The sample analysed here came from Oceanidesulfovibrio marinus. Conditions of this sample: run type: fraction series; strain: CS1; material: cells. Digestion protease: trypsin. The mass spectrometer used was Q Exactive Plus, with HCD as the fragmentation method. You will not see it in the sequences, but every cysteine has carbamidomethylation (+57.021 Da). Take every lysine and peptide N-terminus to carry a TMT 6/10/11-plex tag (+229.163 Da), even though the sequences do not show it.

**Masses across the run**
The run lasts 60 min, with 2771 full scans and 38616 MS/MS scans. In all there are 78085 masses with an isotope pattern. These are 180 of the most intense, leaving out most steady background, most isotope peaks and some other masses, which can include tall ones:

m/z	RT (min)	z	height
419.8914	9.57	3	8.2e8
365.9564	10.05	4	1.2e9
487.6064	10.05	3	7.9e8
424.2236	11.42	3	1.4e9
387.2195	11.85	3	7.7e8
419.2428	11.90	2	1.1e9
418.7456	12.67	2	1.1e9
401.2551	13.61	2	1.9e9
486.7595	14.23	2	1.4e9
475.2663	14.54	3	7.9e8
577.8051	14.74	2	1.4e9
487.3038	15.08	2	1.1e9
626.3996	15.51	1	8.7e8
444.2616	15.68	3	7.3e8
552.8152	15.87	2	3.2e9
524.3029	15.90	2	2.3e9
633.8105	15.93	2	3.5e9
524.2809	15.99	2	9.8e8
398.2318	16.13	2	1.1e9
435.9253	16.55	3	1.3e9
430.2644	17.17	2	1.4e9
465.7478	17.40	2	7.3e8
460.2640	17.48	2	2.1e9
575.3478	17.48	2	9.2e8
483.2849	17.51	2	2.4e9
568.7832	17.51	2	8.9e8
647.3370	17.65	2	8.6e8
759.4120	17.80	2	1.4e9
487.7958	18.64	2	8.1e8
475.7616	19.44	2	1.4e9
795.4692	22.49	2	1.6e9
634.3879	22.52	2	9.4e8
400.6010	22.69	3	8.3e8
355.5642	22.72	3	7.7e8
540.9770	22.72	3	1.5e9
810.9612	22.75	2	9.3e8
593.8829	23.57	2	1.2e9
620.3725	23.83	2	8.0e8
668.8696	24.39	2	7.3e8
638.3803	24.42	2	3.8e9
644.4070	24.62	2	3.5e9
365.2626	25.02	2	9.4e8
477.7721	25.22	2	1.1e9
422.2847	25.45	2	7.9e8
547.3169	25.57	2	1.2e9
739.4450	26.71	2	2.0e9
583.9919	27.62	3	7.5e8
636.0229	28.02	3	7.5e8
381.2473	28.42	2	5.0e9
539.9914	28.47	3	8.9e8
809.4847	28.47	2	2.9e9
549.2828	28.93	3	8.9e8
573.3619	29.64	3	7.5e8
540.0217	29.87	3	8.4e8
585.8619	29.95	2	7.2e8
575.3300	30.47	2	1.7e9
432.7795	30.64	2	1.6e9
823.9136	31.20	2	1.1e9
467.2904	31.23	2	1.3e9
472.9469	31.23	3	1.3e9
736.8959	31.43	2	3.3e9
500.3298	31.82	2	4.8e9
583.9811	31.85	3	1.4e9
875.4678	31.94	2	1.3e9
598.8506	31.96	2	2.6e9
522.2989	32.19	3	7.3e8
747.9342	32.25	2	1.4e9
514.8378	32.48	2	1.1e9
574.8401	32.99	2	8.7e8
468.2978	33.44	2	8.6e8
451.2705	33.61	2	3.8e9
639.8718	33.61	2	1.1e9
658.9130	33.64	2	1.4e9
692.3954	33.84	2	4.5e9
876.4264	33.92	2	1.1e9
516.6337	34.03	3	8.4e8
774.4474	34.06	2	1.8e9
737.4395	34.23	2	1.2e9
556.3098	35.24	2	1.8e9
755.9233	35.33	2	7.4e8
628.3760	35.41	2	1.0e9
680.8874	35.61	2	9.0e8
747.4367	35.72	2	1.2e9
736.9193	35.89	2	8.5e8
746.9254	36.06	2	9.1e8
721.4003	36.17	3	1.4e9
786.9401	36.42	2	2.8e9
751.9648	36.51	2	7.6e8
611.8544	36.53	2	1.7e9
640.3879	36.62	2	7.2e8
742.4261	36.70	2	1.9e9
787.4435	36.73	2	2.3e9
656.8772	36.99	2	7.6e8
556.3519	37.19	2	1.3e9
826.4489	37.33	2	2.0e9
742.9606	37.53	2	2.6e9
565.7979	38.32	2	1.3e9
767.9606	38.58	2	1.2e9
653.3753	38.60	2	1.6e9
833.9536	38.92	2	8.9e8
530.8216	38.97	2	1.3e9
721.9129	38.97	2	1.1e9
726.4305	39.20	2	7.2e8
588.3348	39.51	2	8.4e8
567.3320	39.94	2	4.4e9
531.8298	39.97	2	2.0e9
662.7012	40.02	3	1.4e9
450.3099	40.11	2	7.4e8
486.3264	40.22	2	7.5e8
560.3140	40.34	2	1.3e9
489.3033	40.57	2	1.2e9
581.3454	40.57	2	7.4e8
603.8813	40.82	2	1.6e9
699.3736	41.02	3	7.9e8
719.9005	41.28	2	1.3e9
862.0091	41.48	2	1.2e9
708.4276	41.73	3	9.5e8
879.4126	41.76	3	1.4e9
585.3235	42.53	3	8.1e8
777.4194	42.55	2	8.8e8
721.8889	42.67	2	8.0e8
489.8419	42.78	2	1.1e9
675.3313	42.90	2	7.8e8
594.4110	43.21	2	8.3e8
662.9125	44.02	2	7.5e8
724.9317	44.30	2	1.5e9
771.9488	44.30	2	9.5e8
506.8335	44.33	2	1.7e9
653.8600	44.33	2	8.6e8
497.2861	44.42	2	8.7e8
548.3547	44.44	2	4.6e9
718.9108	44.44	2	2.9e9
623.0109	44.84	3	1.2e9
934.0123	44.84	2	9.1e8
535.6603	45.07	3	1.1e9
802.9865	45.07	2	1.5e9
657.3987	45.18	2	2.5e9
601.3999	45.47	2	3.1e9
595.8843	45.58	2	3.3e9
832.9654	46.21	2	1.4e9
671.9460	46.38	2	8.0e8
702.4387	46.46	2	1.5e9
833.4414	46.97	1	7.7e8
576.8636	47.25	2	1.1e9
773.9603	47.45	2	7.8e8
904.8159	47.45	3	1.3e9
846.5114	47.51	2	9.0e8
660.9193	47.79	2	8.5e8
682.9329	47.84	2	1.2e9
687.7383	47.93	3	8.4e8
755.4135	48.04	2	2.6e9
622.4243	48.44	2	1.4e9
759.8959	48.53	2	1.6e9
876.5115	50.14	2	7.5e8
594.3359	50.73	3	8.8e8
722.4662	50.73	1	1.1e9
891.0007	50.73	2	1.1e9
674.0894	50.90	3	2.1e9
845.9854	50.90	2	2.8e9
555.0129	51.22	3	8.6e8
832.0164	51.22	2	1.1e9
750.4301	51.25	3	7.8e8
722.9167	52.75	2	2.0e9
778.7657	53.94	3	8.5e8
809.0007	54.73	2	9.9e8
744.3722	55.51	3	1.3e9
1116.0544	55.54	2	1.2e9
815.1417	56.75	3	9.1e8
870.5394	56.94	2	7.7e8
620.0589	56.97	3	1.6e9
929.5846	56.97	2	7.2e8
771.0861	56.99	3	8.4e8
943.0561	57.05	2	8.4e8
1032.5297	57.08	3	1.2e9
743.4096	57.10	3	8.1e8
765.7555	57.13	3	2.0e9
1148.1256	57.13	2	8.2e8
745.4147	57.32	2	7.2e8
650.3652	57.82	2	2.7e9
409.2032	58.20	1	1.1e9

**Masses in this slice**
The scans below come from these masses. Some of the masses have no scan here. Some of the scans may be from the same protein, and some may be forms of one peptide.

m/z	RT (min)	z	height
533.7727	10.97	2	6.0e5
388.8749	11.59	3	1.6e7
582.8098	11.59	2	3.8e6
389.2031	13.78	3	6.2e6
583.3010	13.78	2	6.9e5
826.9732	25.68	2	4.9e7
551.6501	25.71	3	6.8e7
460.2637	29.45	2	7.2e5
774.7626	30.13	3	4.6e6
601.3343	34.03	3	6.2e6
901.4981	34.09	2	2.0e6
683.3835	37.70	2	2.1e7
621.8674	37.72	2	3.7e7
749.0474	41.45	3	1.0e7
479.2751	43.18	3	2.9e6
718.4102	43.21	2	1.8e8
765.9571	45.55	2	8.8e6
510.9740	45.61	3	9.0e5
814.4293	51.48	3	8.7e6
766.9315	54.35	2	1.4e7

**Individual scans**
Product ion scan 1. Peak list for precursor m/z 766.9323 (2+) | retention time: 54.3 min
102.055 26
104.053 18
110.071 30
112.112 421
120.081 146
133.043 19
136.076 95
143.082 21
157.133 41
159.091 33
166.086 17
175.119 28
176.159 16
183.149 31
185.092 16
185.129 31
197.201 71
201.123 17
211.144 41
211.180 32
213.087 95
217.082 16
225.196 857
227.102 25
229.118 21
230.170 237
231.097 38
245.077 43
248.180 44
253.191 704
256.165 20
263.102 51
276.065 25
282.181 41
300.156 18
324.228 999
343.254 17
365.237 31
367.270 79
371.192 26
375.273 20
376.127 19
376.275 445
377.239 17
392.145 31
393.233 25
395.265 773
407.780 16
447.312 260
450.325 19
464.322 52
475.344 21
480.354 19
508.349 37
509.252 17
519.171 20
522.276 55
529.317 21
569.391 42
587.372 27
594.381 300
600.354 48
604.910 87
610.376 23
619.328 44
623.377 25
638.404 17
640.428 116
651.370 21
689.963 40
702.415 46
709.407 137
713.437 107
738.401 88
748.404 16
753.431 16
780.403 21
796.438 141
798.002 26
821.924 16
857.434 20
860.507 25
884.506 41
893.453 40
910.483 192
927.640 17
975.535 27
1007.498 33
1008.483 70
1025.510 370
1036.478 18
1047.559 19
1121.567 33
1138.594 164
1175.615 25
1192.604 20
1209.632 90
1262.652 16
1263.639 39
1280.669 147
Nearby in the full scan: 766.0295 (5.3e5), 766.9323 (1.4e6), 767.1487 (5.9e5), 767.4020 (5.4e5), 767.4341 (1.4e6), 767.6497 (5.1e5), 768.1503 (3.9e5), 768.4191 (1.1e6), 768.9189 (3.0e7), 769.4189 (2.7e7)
Peak identities: none made
Match: no reliable match

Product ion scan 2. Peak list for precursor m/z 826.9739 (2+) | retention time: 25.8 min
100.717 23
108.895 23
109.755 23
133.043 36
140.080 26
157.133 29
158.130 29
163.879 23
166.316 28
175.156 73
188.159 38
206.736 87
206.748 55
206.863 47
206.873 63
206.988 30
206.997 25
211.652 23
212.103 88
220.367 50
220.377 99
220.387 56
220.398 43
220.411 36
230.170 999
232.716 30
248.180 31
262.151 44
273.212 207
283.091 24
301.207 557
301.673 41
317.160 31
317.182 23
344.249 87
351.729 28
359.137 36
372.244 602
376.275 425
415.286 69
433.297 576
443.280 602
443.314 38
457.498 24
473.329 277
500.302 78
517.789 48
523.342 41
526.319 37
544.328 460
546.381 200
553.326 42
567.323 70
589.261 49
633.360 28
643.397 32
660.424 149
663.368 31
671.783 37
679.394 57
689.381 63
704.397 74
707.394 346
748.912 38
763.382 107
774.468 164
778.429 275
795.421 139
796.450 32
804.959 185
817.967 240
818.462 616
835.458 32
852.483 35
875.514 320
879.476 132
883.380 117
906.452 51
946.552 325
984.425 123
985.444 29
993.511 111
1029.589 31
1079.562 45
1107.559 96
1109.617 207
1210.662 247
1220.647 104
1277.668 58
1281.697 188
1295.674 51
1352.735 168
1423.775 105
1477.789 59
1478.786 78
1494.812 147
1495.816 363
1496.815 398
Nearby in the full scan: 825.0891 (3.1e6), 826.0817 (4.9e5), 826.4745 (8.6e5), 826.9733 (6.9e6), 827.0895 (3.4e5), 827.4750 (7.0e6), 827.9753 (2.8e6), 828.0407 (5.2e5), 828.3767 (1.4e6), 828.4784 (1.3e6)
Peak identities: 376.275 (y1 +K), 433.297 (y2 +G), 546.381 (y3 +L), 660.424 (y4 +N), 774.468 (y5 +N), 875.514 (y6 +T), 946.552 (y7 +A), 1109.617 (y8 +Y), 1210.662 (y9 +T), 1281.697 (y10 +A), 1352.735 (y11 +A), 301.207 (b1 +A), 372.244 (b2 +A), 443.280 (b3 +A), 544.328 (b4 +T), 707.394 (b5 +Y), 778.429 (b6 +A), 879.476 (b7 +T), 993.511 (b8 +N), 1107.559 (b9 +N), 1220.647 (b10 +L), 1277.668 (b11 +G), 643.397 (y4-NH3), 526.319 (b4-H2O), 689.381 (b5-H2O), 273.212 (a1), 344.249 (a2), 415.286 (a3), 679.394 (a5), 1079.562 (a9), 817.967 (precursor-H2O²⁺), 818.462 (precursor-NH3²⁺), 230.170 (tag ion)
Match: AAATYATNNLGK, 99%
Protein: Leucine-binding protein domain-containing protein (DQK91_05260, A0A6P1ZKE0)

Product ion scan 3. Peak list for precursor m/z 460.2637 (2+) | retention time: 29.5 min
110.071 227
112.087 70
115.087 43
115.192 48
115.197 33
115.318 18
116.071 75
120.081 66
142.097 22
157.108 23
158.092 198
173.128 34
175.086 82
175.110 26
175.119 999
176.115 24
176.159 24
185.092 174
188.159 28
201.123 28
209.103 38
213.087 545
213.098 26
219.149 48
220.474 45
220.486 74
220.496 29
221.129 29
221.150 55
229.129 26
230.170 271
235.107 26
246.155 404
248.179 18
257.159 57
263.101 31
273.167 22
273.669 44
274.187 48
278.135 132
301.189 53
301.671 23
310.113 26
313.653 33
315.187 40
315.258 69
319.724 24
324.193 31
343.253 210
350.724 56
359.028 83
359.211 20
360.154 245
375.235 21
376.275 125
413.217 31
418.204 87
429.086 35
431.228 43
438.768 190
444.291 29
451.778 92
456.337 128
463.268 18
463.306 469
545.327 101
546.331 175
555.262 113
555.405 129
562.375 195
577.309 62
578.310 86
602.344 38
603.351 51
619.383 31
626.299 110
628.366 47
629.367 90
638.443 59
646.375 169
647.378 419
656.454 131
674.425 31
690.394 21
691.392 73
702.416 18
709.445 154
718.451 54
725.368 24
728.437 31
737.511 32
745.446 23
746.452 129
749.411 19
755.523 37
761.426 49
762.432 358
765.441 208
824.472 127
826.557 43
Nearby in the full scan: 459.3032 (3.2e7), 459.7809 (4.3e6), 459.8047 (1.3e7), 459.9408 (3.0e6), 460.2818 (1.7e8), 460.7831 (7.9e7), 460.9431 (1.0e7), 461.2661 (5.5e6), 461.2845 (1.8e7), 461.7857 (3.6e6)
Peak identities: none made
Match: no peptide assigned
A peptide near this m/z would explain some peaks: LLVTVAHGDAR/3 at m/z 460.94, with 175.119 (y1), 246.155 (y2), 418.204 (y4), 456.337 (b2), 555.262 (y5), 555.405 (b3), 626.299 (y6), 656.454 (b4), 725.368 (y7), 755.523 (b5), 826.557 (b6)

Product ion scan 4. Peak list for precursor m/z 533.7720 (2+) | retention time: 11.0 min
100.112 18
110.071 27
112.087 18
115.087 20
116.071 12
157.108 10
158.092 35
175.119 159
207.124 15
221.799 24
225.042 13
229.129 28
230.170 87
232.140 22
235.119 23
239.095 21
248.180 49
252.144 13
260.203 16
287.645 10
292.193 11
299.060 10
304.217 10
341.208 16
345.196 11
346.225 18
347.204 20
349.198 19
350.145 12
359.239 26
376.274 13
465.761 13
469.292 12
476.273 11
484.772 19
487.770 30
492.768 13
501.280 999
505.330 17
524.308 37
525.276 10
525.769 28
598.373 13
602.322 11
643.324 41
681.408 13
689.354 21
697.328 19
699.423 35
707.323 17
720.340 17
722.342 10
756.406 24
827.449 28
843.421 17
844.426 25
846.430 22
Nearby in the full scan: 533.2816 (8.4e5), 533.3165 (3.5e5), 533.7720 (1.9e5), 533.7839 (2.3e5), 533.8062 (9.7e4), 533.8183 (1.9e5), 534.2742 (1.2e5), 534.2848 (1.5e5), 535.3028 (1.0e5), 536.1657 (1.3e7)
Peak identities: 175.119 (y1 +R), 347.204 (y3 +TA), 722.342 (y6 +YPD), 345.196 (b1 +D), 720.340 (b4 +YPD), 157.108 (y1-H2O), 158.092 (y1-NH3), 229.129 (y2-NH3), 112.087 (Imm-R-NH3), 230.170 (tag ion)
Match: DYPDTAR, 85%
Protein: Amino acid dehydrogenase (E8L03_17190, A0ABX6NIS7)

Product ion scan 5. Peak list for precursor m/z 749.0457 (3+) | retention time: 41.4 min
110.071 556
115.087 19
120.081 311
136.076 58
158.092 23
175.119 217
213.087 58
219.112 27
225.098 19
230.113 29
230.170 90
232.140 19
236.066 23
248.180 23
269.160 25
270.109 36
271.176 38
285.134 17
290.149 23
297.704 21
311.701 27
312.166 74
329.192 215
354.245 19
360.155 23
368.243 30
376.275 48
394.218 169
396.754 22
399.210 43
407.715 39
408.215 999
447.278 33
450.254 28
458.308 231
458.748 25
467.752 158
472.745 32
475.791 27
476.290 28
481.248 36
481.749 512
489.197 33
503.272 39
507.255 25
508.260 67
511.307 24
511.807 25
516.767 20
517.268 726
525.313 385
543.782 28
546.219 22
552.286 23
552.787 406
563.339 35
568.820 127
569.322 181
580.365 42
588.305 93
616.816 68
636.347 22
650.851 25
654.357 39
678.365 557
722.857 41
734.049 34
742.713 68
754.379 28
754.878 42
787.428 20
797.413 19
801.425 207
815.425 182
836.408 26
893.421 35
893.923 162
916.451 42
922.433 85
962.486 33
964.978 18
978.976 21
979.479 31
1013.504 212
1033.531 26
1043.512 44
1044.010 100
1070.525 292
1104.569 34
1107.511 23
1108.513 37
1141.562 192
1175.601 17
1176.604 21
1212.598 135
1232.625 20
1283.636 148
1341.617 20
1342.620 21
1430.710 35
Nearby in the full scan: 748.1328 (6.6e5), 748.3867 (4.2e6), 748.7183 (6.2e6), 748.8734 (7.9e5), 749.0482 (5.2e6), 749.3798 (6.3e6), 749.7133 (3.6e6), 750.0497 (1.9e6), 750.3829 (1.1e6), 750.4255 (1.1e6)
Peak identities: 175.119 (y1 +R), 232.140 (y2 +G), 329.192 (y3 +P), 525.313 (y5 +PV), 654.357 (y6 +E), 801.425 (y7 +F), 916.451 (y8 +D), 1013.504 (y9 +P), 507.255 (y9²⁺), 1070.525 (y10 +G), 1141.562 (y11 +A), 1212.598 (y12 +A), 1283.636 (y13 +A), 1430.710 (y14 +F), 450.254 (b2 +GY), 563.339 (b3 +L), 678.365 (b4 +D), 815.425 (b5 +H), 408.215 (b5²⁺), 962.486 (b6 +F), 481.749 (b6²⁺), 1033.531 (b7 +A), 517.268 (b7²⁺), 1104.569 (b8 +A), 552.787 (b8²⁺), 1175.601 (b9 +A), 588.305 (b9²⁺), 1232.625 (b10 +G), 616.816 (b10²⁺), 722.857 (b12²⁺ +PD), 158.092 (y1-NH3), 312.166 (y3-NH3), 636.347 (y6-H2O), 797.413 (b5-H2O), 399.210 (b5-H2O²⁺), 472.745 (b6-H2O²⁺), 508.260 (b7-H2O²⁺), 543.782 (b8-H2O²⁺), 787.428 (a5), 213.087 (int PD), 219.112 (int FA), 270.109 (int GPD), 285.134 (int HF), 290.149 (int FAA), 360.155 (int PDF), 489.197 (int PDFE), 110.071 (Imm-H), 120.081 (Imm-F), 136.076 (Imm-Y), 230.170 (tag ion), 1176.604 (b9 isotope)
Match: GYLDHFAAAGPDFEPVPGR, 99%
Protein: Amino acid dehydrogenase (E8L03_17190, A0ABX6NIS7)

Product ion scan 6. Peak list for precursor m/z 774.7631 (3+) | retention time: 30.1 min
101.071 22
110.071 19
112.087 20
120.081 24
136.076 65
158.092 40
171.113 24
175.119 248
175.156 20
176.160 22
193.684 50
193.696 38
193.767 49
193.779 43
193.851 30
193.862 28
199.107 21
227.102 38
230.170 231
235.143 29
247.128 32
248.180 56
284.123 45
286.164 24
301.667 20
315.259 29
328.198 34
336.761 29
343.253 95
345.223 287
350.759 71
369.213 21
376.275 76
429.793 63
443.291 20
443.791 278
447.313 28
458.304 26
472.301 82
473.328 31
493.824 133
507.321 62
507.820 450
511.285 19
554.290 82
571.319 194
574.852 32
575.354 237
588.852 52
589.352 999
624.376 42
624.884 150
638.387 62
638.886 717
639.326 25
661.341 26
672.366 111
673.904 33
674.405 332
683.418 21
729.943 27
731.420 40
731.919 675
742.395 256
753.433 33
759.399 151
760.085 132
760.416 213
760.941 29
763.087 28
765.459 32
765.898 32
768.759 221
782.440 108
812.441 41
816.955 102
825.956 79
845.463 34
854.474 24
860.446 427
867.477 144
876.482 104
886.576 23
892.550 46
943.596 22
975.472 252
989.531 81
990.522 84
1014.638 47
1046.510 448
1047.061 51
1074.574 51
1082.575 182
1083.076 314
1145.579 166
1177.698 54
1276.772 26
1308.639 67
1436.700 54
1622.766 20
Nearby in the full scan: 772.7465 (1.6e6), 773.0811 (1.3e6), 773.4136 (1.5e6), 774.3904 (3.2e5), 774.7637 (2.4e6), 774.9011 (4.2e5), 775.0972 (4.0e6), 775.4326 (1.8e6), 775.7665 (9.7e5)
Peak identities: 175.119 (y1 +R), 345.223 (y3 +GL), 571.319 (y5 +PE), 286.164 (y5²⁺), 672.366 (y6 +T), 759.399 (y7 +S), 860.446 (y8 +T), 975.472 (y9 +D), 1046.510 (y10 +A), 1145.579 (y11 +V), 1308.639 (y12 +Y), 1436.700 (y14 +GA), 1622.766 (y16 +GE), 990.522 (y17²⁺ +K), 343.253 (b1 +L), 350.759 (b2²⁺ +K), 886.576 (b4 +GE), 443.791 (b4²⁺), 943.596 (b5 +G), 472.301 (b5²⁺), 1014.638 (b6 +A), 507.820 (b6²⁺), 1177.698 (b7 +Y), 589.352 (b7²⁺), 1276.772 (b8 +V), 638.886 (b8²⁺), 674.405 (b9²⁺ +A), 731.919 (b10²⁺ +D), 782.440 (b11²⁺ +T), 825.956 (b12²⁺ +S), 876.482 (b13²⁺ +T), 989.531 (b15²⁺ +PE), 1074.574 (b17²⁺ +GL), 158.092 (y1-NH3), 328.198 (y3-NH3), 554.290 (y5-NH3), 816.955 (b12-H2O²⁺), 867.477 (b13-H2O²⁺), 315.259 (a1), 768.759 (precursor-H2O³⁺), 171.113 (int VA), 199.107 (int TP), 227.102 (int PE), 284.123 (int PEG), 112.087 (Imm-R-NH3), 136.076 (Imm-Y), 230.170 (tag ion)
Match: LKGEGAYVADTSTPEGLR, 99%
Protein: Amino acid dehydrogenase (E8L03_17190, A0ABX6NIS7)

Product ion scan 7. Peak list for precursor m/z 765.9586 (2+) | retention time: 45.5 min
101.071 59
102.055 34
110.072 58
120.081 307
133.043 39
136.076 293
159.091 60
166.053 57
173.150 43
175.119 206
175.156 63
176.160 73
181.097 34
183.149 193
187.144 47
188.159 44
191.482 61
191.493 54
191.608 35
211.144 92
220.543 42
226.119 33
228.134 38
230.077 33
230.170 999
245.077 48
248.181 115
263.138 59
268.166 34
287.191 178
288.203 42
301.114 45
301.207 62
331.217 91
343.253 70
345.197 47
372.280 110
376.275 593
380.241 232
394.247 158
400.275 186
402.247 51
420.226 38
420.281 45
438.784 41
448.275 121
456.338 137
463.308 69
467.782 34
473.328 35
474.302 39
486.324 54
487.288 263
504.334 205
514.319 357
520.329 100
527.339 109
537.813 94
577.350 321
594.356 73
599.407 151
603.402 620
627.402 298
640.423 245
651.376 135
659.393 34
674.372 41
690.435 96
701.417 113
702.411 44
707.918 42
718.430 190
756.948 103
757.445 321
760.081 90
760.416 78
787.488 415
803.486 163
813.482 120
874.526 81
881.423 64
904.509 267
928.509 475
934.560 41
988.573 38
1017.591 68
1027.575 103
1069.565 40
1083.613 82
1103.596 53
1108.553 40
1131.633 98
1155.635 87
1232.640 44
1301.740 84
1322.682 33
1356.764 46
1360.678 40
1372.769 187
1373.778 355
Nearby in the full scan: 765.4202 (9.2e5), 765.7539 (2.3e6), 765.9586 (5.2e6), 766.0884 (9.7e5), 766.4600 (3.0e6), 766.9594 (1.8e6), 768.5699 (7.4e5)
Peak identities: 376.275 (y1 +K), 504.334 (y2 +Q), 603.402 (y3 +V), 718.430 (y4 +D), 904.509 (y5 +W), 1017.591 (y6 +I), 1131.633 (y7 +N), 287.191 (b1 +G), 400.275 (b2 +L), 514.319 (b3 +N), 627.402 (b4 +I), 813.482 (b5 +W), 928.509 (b6 +D), 1027.575 (b7 +V), 1155.635 (b8 +Q), 372.280 (a2), 486.324 (a3), 599.407 (a4), 756.948 (precursor-H2O²⁺), 757.445 (precursor-NH3²⁺), 101.071 (Imm-Q), 159.091 (Imm-W), 230.170 (tag ion)
Match: GLNIWDVQK, 99%
Protein: Leucine-binding protein domain-containing protein (DQK91_05260, A0A6P1ZKE0)

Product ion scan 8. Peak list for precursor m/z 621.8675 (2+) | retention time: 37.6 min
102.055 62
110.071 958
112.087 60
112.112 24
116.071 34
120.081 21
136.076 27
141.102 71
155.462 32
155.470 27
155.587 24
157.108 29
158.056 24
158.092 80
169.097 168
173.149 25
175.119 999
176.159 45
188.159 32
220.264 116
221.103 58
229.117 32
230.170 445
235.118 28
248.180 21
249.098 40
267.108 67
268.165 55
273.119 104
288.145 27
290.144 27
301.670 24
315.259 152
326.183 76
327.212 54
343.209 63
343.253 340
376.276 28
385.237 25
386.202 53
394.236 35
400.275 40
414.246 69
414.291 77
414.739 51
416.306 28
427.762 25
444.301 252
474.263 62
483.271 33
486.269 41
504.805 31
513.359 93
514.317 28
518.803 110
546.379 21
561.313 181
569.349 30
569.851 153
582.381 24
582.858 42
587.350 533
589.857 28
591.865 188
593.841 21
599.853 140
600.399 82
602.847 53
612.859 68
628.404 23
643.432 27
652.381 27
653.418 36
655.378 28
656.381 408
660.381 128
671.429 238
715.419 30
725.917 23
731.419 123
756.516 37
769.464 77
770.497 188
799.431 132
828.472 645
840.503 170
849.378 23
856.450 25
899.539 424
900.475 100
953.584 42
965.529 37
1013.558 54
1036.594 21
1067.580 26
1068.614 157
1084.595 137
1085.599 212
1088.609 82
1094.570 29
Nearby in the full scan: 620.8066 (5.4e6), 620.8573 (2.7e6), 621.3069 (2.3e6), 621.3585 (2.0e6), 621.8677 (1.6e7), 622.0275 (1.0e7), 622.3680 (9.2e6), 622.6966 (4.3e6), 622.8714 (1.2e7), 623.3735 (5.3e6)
Peak identities: 175.119 (y1 +R), 290.144 (y2 +D), 474.263 (y4 +AL), 587.350 (y5 +L), 799.431 (y7 +PD), 900.475 (y8 +T), 343.253 (b1 +L), 444.301 (b2 +T), 656.381 (b4 +PD), 769.464 (b5 +L), 840.503 (b6 +A), 953.584 (b7 +L), 1068.614 (b8 +D), 157.108 (y1-H2O), 158.092 (y1-NH3), 273.119 (y2-NH3), 386.202 (y3-NH3), 315.259 (a1), 416.306 (a2), 513.359 (a3), 612.859 (precursor-H2O²⁺), 112.087 (Imm-R-NH3), 230.170 (tag ion)
Match: LTPDLALDR, 99%
Protein: Amino acid dehydrogenase (E8L03_17190, A0ABX6NIS7)

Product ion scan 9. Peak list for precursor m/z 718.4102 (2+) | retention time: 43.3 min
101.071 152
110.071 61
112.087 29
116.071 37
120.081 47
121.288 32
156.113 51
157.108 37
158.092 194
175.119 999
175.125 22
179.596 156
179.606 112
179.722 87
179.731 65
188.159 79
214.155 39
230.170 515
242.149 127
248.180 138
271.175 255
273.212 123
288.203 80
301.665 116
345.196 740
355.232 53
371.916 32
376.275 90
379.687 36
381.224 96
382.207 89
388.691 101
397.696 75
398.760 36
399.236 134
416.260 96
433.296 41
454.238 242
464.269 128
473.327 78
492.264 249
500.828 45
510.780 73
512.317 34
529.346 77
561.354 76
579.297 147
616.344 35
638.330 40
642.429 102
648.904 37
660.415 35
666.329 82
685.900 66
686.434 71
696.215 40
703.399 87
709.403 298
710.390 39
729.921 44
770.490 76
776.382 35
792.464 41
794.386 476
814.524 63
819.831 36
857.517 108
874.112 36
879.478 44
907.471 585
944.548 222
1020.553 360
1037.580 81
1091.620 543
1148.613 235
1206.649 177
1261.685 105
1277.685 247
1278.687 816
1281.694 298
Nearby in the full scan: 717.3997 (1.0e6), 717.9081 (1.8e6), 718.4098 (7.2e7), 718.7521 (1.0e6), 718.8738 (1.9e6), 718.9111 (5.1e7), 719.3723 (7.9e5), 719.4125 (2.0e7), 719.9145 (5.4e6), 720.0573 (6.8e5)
Peak identities: 175.119 (y1 +R), 288.203 (y2 +I), 416.260 (y3 +Q), 529.346 (y4 +L), 642.429 (y5 +L), 770.490 (y6 +Q), 857.517 (y7 +S), 944.548 (y8 +S), 1091.620 (y9 +F), 345.196 (b1 +D), 492.264 (b2 +F), 579.297 (b3 +S), 666.329 (b4 +S), 794.386 (b5 +Q), 907.471 (b6 +L), 1020.553 (b7 +L), 1148.613 (b8 +Q), 1261.685 (b9 +I), 157.108 (y1-H2O), 158.092 (y1-NH3), 271.175 (y2-NH3), 399.236 (y3-NH3), 512.317 (y4-NH3), 776.382 (b5-H2O), 464.269 (a2), 638.330 (a4), 879.478 (a6), 709.403 (precursor-H2O²⁺), 214.155 (int QL-CO), 242.149 (int QL), 355.232 (int QLL), 101.071 (Imm-Q), 112.087 (Imm-R-NH3), 120.081 (Imm-F), 230.170 (tag ion)
Match: DFSSQLLQIR, 99%
Protein: Leucine-binding protein domain-containing protein (DQK91_05260, A0A6P1ZKE0)

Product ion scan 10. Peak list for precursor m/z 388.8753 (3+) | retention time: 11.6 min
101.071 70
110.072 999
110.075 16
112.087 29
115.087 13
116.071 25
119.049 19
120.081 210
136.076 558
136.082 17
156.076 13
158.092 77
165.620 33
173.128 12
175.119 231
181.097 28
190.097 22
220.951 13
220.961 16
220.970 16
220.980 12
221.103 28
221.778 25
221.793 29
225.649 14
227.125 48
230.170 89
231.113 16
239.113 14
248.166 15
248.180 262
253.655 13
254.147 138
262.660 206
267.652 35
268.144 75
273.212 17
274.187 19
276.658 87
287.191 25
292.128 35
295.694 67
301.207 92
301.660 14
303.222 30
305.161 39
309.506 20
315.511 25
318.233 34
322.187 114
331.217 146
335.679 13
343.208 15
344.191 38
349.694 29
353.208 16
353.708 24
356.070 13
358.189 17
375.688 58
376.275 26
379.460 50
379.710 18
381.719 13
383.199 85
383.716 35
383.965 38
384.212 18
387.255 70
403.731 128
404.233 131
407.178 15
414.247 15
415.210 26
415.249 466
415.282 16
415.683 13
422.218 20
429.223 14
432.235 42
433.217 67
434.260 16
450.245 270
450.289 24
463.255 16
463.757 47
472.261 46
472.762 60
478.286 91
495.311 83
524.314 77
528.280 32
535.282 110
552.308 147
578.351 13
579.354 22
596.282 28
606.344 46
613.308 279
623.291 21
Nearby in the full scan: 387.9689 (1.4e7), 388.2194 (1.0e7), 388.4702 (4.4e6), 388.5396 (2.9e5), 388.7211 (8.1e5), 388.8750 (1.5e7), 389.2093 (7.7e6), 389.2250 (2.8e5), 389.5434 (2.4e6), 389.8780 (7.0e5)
Peak identities: 175.119 (y1 +R), 322.187 (y2 +F), 450.245 (y3 +Q), 613.308 (y4 +Y), 375.688 (y5²⁺ +H), 301.207 (b1 +A), 415.249 (b2 +N), 552.308 (b3 +H), 276.658 (b3²⁺), 358.189 (b4²⁺ +Y), 422.218 (b5²⁺ +Q), 158.092 (y1-NH3), 305.161 (y2-NH3), 432.235 (y3-H2O), 433.217 (y3-NH3), 596.282 (y4-NH3), 535.282 (b3-NH3), 267.652 (b3-H2O²⁺), 268.144 (b3-NH3²⁺), 273.212 (a1), 387.255 (a2), 524.314 (a3), 383.199 (precursor-NH3³⁺), 292.128 (int YQ), 101.071 (Imm-Q), 110.072 (Imm-H), 112.087 (Imm-R-NH3), 120.081 (Imm-F), 136.076 (Imm-Y), 230.170 (tag ion)
Match: ANHYQFR, 99%
Protein: Leucine-binding protein domain-containing protein (DQK91_05260, A0A6P1ZKE0)

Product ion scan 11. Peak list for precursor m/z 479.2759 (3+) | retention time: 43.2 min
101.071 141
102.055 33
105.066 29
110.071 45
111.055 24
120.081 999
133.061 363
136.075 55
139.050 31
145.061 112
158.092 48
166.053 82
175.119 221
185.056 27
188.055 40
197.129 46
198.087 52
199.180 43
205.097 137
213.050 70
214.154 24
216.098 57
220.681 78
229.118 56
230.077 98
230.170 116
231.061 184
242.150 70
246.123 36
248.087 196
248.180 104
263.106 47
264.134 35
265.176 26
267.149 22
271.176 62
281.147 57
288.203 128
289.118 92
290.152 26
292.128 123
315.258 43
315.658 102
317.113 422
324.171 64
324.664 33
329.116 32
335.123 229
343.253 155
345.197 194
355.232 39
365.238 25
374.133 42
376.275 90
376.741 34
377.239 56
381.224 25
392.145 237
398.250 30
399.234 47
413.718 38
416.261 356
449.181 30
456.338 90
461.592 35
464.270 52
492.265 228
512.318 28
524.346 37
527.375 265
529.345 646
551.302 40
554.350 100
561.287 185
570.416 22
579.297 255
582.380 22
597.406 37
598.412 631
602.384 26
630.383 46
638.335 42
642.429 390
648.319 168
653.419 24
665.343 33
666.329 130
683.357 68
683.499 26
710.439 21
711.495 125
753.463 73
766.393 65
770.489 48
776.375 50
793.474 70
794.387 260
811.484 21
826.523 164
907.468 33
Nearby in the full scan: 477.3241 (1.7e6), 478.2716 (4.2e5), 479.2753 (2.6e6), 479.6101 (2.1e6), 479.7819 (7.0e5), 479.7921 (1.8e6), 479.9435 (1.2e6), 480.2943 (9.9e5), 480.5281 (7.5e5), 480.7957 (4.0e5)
Same neutral mass as scan 9, at another charge and at about the same time. Recurring here: scan 9's b5, b6, y1, y2, y3, y4, y5 and y6.
Peak identities: 175.119 (y1 +R), 288.203 (y2 +I), 416.261 (y3 +Q), 529.345 (y4 +L), 265.176 (y4²⁺), 642.429 (y5 +L), 770.489 (y6 +Q), 345.197 (b1 +D), 492.265 (b2 +F), 579.297 (b3 +S), 666.329 (b4 +S), 794.387 (b5 +Q), 907.468 (b6 +L), 158.092 (y1-NH3), 271.176 (y2-NH3), 398.250 (y3-H2O), 399.234 (y3-NH3), 512.318 (y4-NH3), 753.463 (y6-NH3), 561.287 (b3-H2O), 648.319 (b4-H2O), 776.375 (b5-H2O), 464.270 (a2), 551.302 (a3), 638.335 (a4), 766.393 (a5), 198.087 (int SQ-H2O), 214.154 (int QL-CO), 216.098 (int SQ), 242.150 (int QL), 355.232 (int QLL), 101.071 (Imm-Q), 120.081 (Imm-F), 230.170 (tag ion)
Match: DFSSQLLQIR, 99%
Protein: Leucine-binding protein domain-containing protein (DQK91_05260, A0A6P1ZKE0)

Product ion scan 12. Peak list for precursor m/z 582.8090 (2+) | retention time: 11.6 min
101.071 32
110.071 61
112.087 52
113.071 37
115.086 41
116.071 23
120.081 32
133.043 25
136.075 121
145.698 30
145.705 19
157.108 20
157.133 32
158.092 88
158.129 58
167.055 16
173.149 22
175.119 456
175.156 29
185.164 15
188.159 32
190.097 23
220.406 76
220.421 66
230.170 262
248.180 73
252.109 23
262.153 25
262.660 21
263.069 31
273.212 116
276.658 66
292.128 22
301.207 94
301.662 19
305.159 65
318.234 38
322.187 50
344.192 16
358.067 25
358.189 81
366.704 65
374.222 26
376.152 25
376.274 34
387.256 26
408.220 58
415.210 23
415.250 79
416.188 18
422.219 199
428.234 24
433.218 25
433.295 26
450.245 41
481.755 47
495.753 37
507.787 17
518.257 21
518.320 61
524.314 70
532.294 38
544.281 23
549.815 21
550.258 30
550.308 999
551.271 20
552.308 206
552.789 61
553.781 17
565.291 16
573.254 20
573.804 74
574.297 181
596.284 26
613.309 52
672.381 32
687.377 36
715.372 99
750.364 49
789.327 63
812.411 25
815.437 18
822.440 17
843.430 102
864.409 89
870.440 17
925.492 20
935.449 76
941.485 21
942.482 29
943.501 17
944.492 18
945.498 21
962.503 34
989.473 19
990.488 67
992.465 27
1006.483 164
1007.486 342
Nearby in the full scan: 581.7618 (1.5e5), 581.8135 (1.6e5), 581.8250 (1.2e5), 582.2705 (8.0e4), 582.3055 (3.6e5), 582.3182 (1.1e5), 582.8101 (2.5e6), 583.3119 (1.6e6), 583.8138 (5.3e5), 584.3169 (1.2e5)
The same neutral mass as scan 10, in a different charge state and at about the same time. Shared peaks include that scan's b2, b3, b4²⁺, b5²⁺, y1, y2, y3 and y4.
Peak identities: 175.119 (y1 +R), 322.187 (y2 +F), 450.245 (y3 +Q), 613.309 (y4 +Y), 750.364 (y5 +H), 864.409 (y6 +N), 301.207 (b1 +A), 415.250 (b2 +N), 552.308 (b3 +H), 715.372 (b4 +Y), 358.189 (b4²⁺), 843.430 (b5 +Q), 422.219 (b5²⁺), 495.753 (b6²⁺ +F), 157.108 (y1-H2O), 158.092 (y1-NH3), 305.159 (y2-NH3), 433.218 (y3-NH3), 596.284 (y4-NH3), 273.212 (a1), 387.256 (a2), 524.314 (a3), 687.377 (a4), 815.437 (a5), 573.804 (precursor-H2O²⁺), 574.297 (precursor-NH3²⁺), 101.071 (Imm-Q), 110.071 (Imm-H), 112.087 (Imm-R-NH3), 120.081 (Imm-F), 136.075 (Imm-Y), 230.170 (tag ion)
Match: ANHYQFR, 99%
Protein: Leucine-binding protein domain-containing protein (DQK91_05260, A0A6P1ZKE0)

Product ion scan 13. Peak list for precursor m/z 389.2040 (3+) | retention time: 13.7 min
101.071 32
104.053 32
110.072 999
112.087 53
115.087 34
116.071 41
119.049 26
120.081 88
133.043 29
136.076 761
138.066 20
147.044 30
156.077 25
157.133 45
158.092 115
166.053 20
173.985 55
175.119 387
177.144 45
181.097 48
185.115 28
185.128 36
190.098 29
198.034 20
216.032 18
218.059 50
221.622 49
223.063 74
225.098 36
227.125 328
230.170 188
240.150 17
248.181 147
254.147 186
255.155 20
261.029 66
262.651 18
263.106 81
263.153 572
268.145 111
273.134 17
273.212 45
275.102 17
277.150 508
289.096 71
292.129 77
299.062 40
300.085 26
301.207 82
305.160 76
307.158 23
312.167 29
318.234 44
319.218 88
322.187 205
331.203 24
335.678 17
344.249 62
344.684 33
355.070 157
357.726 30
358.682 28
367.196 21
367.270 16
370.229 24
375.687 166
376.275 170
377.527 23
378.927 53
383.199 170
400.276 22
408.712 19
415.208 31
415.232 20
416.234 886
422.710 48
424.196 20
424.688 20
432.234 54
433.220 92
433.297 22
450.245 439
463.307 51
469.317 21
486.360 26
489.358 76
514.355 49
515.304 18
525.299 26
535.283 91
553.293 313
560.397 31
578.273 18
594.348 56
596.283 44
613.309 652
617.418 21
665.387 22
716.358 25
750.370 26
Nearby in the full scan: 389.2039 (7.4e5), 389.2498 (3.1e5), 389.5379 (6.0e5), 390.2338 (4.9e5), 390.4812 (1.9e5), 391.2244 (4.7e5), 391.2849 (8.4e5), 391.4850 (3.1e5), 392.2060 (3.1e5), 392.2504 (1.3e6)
Compared with scan 10, the neutral mass is about 0.99 Da heavier. Recurring here: that scan's b1, y1, y2, y3, y4 and y5²⁺. Moved by the same mass, divided by the ion's charge: scan 10's b2 to 416.234, b3 to 553.293, b3²⁺ to 277.150, b4²⁺ to 358.682, b5²⁺ to 422.710.
Peak identities: 175.119 (y1 +R), 322.187 (y2 +F), 450.245 (y3 +Q), 613.309 (y4 +Y), 307.158 (y4²⁺), 750.370 (y5 +H), 375.687 (y5²⁺), 301.207 (b1 +A), 416.234 (b2 +N[Deamidated]), 553.293 (b3 +H), 277.150 (b3²⁺), 716.358 (b4 +Y), 358.682 (b4²⁺), 422.710 (b5²⁺ +Q), 158.092 (y1-NH3), 305.160 (y2-NH3), 432.234 (y3-H2O), 433.220 (y3-NH3), 596.283 (y4-NH3), 424.688 (y6-NH3²⁺), 535.283 (b3-H2O), 268.145 (b3-H2O²⁺), 273.212 (a1), 525.299 (a3), 383.199 (precursor-H2O³⁺), 292.129 (int YQ), 101.071 (Imm-Q), 110.072 (Imm-H), 112.087 (Imm-R-NH3), 120.081 (Imm-F), 136.076 (Imm-Y), 230.170 (tag ion)
Match: AN[Deamidated]HYQFR, 99%
Protein: Leucine-binding protein domain-containing protein (DQK91_05260, A0A6P1ZKE0)

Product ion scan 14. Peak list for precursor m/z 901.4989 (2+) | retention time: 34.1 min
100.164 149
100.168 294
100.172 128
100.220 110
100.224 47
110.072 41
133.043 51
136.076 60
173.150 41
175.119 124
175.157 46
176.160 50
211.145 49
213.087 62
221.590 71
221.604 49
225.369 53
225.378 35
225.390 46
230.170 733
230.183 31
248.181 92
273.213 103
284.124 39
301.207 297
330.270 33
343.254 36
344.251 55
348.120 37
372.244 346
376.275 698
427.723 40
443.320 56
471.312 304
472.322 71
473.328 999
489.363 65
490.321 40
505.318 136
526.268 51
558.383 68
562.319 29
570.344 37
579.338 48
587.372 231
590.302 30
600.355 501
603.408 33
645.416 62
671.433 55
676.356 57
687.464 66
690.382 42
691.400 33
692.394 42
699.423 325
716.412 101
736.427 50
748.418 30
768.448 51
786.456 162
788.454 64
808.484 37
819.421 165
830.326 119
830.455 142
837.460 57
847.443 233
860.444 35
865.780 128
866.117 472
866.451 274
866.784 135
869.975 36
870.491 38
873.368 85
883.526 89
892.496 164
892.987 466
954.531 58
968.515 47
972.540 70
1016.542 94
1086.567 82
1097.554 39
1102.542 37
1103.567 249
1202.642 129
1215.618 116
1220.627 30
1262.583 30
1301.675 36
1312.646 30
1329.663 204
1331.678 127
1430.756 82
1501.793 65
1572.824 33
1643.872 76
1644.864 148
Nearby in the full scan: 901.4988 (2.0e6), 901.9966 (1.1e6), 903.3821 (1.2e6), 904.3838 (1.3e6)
Peak identities: 376.275 (y1 +K), 473.328 (y2 +P), 587.372 (y3 +N), 716.412 (y4 +E), 830.455 (y5 +N), 1016.542 (y6 +W), 1103.567 (y7 +S), 1202.642 (y8 +V), 1331.678 (y9 +E), 1430.756 (y10 +V), 1501.793 (y11 +A), 301.207 (b1 +A), 372.244 (b2 +A), 471.312 (b3 +V), 600.355 (b4 +E), 699.423 (b5 +V), 786.456 (b6 +S), 972.540 (b7 +W), 1086.567 (b8 +N), 1215.618 (b9 +E), 1329.663 (b10 +N), 570.344 (y3-NH3), 768.448 (b6-H2O), 954.531 (b7-H2O), 1312.646 (b10-NH3), 273.213 (a1), 344.251 (a2), 443.320 (a3), 671.433 (a5), 1301.675 (a10), 892.496 (precursor-H2O²⁺), 892.987 (precursor-NH3²⁺), 230.170 (tag ion)
Match: AAVEVSWNENPK, 99%
Protein: Leucine-binding protein domain-containing protein (DQK91_05260, A0A6P1ZKE0)

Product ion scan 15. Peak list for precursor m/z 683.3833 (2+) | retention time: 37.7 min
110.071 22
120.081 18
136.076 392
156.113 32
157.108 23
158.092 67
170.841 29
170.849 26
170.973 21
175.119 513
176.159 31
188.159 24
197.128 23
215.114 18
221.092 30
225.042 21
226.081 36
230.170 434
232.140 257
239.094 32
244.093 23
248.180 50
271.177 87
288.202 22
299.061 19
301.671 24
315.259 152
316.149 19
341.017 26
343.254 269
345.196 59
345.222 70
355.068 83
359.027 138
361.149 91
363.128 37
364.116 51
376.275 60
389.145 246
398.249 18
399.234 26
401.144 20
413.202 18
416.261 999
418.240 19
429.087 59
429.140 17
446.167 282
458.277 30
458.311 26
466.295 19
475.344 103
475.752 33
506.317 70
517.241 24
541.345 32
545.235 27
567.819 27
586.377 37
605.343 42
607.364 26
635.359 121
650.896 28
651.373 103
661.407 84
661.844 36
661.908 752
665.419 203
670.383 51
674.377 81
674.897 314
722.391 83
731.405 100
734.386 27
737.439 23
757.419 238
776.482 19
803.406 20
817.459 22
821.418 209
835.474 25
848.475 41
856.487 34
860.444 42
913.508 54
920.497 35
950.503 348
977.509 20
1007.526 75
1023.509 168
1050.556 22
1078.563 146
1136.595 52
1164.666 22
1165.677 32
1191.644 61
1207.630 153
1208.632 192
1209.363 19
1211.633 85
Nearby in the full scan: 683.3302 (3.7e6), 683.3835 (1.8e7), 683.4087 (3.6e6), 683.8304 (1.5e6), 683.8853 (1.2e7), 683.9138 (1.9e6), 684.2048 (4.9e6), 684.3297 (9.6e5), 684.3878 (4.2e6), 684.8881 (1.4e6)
Peak identities: 175.119 (y1 +R), 288.202 (y2 +I), 416.261 (y4 +GA), 731.405 (y7 +SLD), 860.444 (y8 +E), 1023.509 (y9 +Y), 343.254 (b1 +L), 506.317 (b2 +Y), 635.359 (b3 +E), 722.391 (b4 +S), 835.474 (b5 +L), 950.503 (b6 +D), 1007.526 (b7 +G), 1078.563 (b8 +A), 1191.644 (b9 +I), 157.108 (y1-H2O), 158.092 (y1-NH3), 271.177 (y2-NH3), 398.249 (y4-H2O), 399.234 (y4-NH3), 817.459 (b5-H2O), 315.259 (a1), 607.364 (a3), 674.377 (precursor-H2O²⁺), 244.093 (int DGA), 316.149 (int SLD), 136.076 (Imm-Y), 230.170 (tag ion)
Match: LYESLDGAIR, 99%
Protein: Amino acid dehydrogenase (E8L03_17190, A0ABX6NIS7)

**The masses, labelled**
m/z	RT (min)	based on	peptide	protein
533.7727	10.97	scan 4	DYPDTAR	Amino acid dehydrogenase (A0ABX6NIS7)
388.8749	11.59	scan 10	ANHYQFR	Leucine-binding protein domain-containing protein (A0A6P1ZKE0)
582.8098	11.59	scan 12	ANHYQFR	Leucine-binding protein domain-containing protein (A0A6P1ZKE0)
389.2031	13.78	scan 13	AN[Deamidated]HYQFR	Leucine-binding protein domain-containing protein (A0A6P1ZKE0)
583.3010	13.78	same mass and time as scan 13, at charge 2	AN[Deamidated]HYQFR	Leucine-binding protein domain-containing protein (A0A6P1ZKE0)
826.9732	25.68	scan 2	AAATYATNNLGK	Leucine-binding protein domain-containing protein (A0A6P1ZKE0)
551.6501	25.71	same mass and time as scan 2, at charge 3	AAATYATNNLGK	Leucine-binding protein domain-containing protein (A0A6P1ZKE0)
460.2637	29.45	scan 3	unassigned	-
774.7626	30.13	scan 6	LKGEGAYVADTSTPEGLR	Amino acid dehydrogenase (A0ABX6NIS7)
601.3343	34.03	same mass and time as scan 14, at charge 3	AAVEVSWNENPK	Leucine-binding protein domain-containing protein (A0A6P1ZKE0)
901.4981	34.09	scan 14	AAVEVSWNENPK	Leucine-binding protein domain-containing protein (A0A6P1ZKE0)
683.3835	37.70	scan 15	LYESLDGAIR	Amino acid dehydrogenase (A0ABX6NIS7)
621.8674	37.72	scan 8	LTPDLALDR	Amino acid dehydrogenase (A0ABX6NIS7)
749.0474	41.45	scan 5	GYLDHFAAAGPDFEPVPGR	Amino acid dehydrogenase (A0ABX6NIS7)
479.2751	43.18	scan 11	DFSSQLLQIR	Leucine-binding protein domain-containing protein (A0A6P1ZKE0)
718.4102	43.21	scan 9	DFSSQLLQIR	Leucine-binding protein domain-containing protein (A0A6P1ZKE0)
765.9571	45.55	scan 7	GLNIWDVQK	Leucine-binding protein domain-containing protein (A0A6P1ZKE0)
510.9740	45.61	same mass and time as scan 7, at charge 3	GLNIWDVQK	Leucine-binding protein domain-containing protein (A0A6P1ZKE0)
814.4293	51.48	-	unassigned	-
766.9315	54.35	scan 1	unassigned	-

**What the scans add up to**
- Scans 2, 7, 9, 10, 11, 12, 13 and 14: 5 peptides of Leucine-binding protein domain-containing protein (DQK91_05260, A0A6P1ZKE0). These scans cover residues 163-169, 180-191, 233-242, 298-309 and 401-409 of its 433 residues.
- Scans 4, 5, 6, 8 and 15: 5 peptides of Amino acid dehydrogenase (E8L03_17190, A0ABX6NIS7). These scans cover residues 61-69, 178-187, 321-339, 739-745 and 785-802 of its 1086 residues.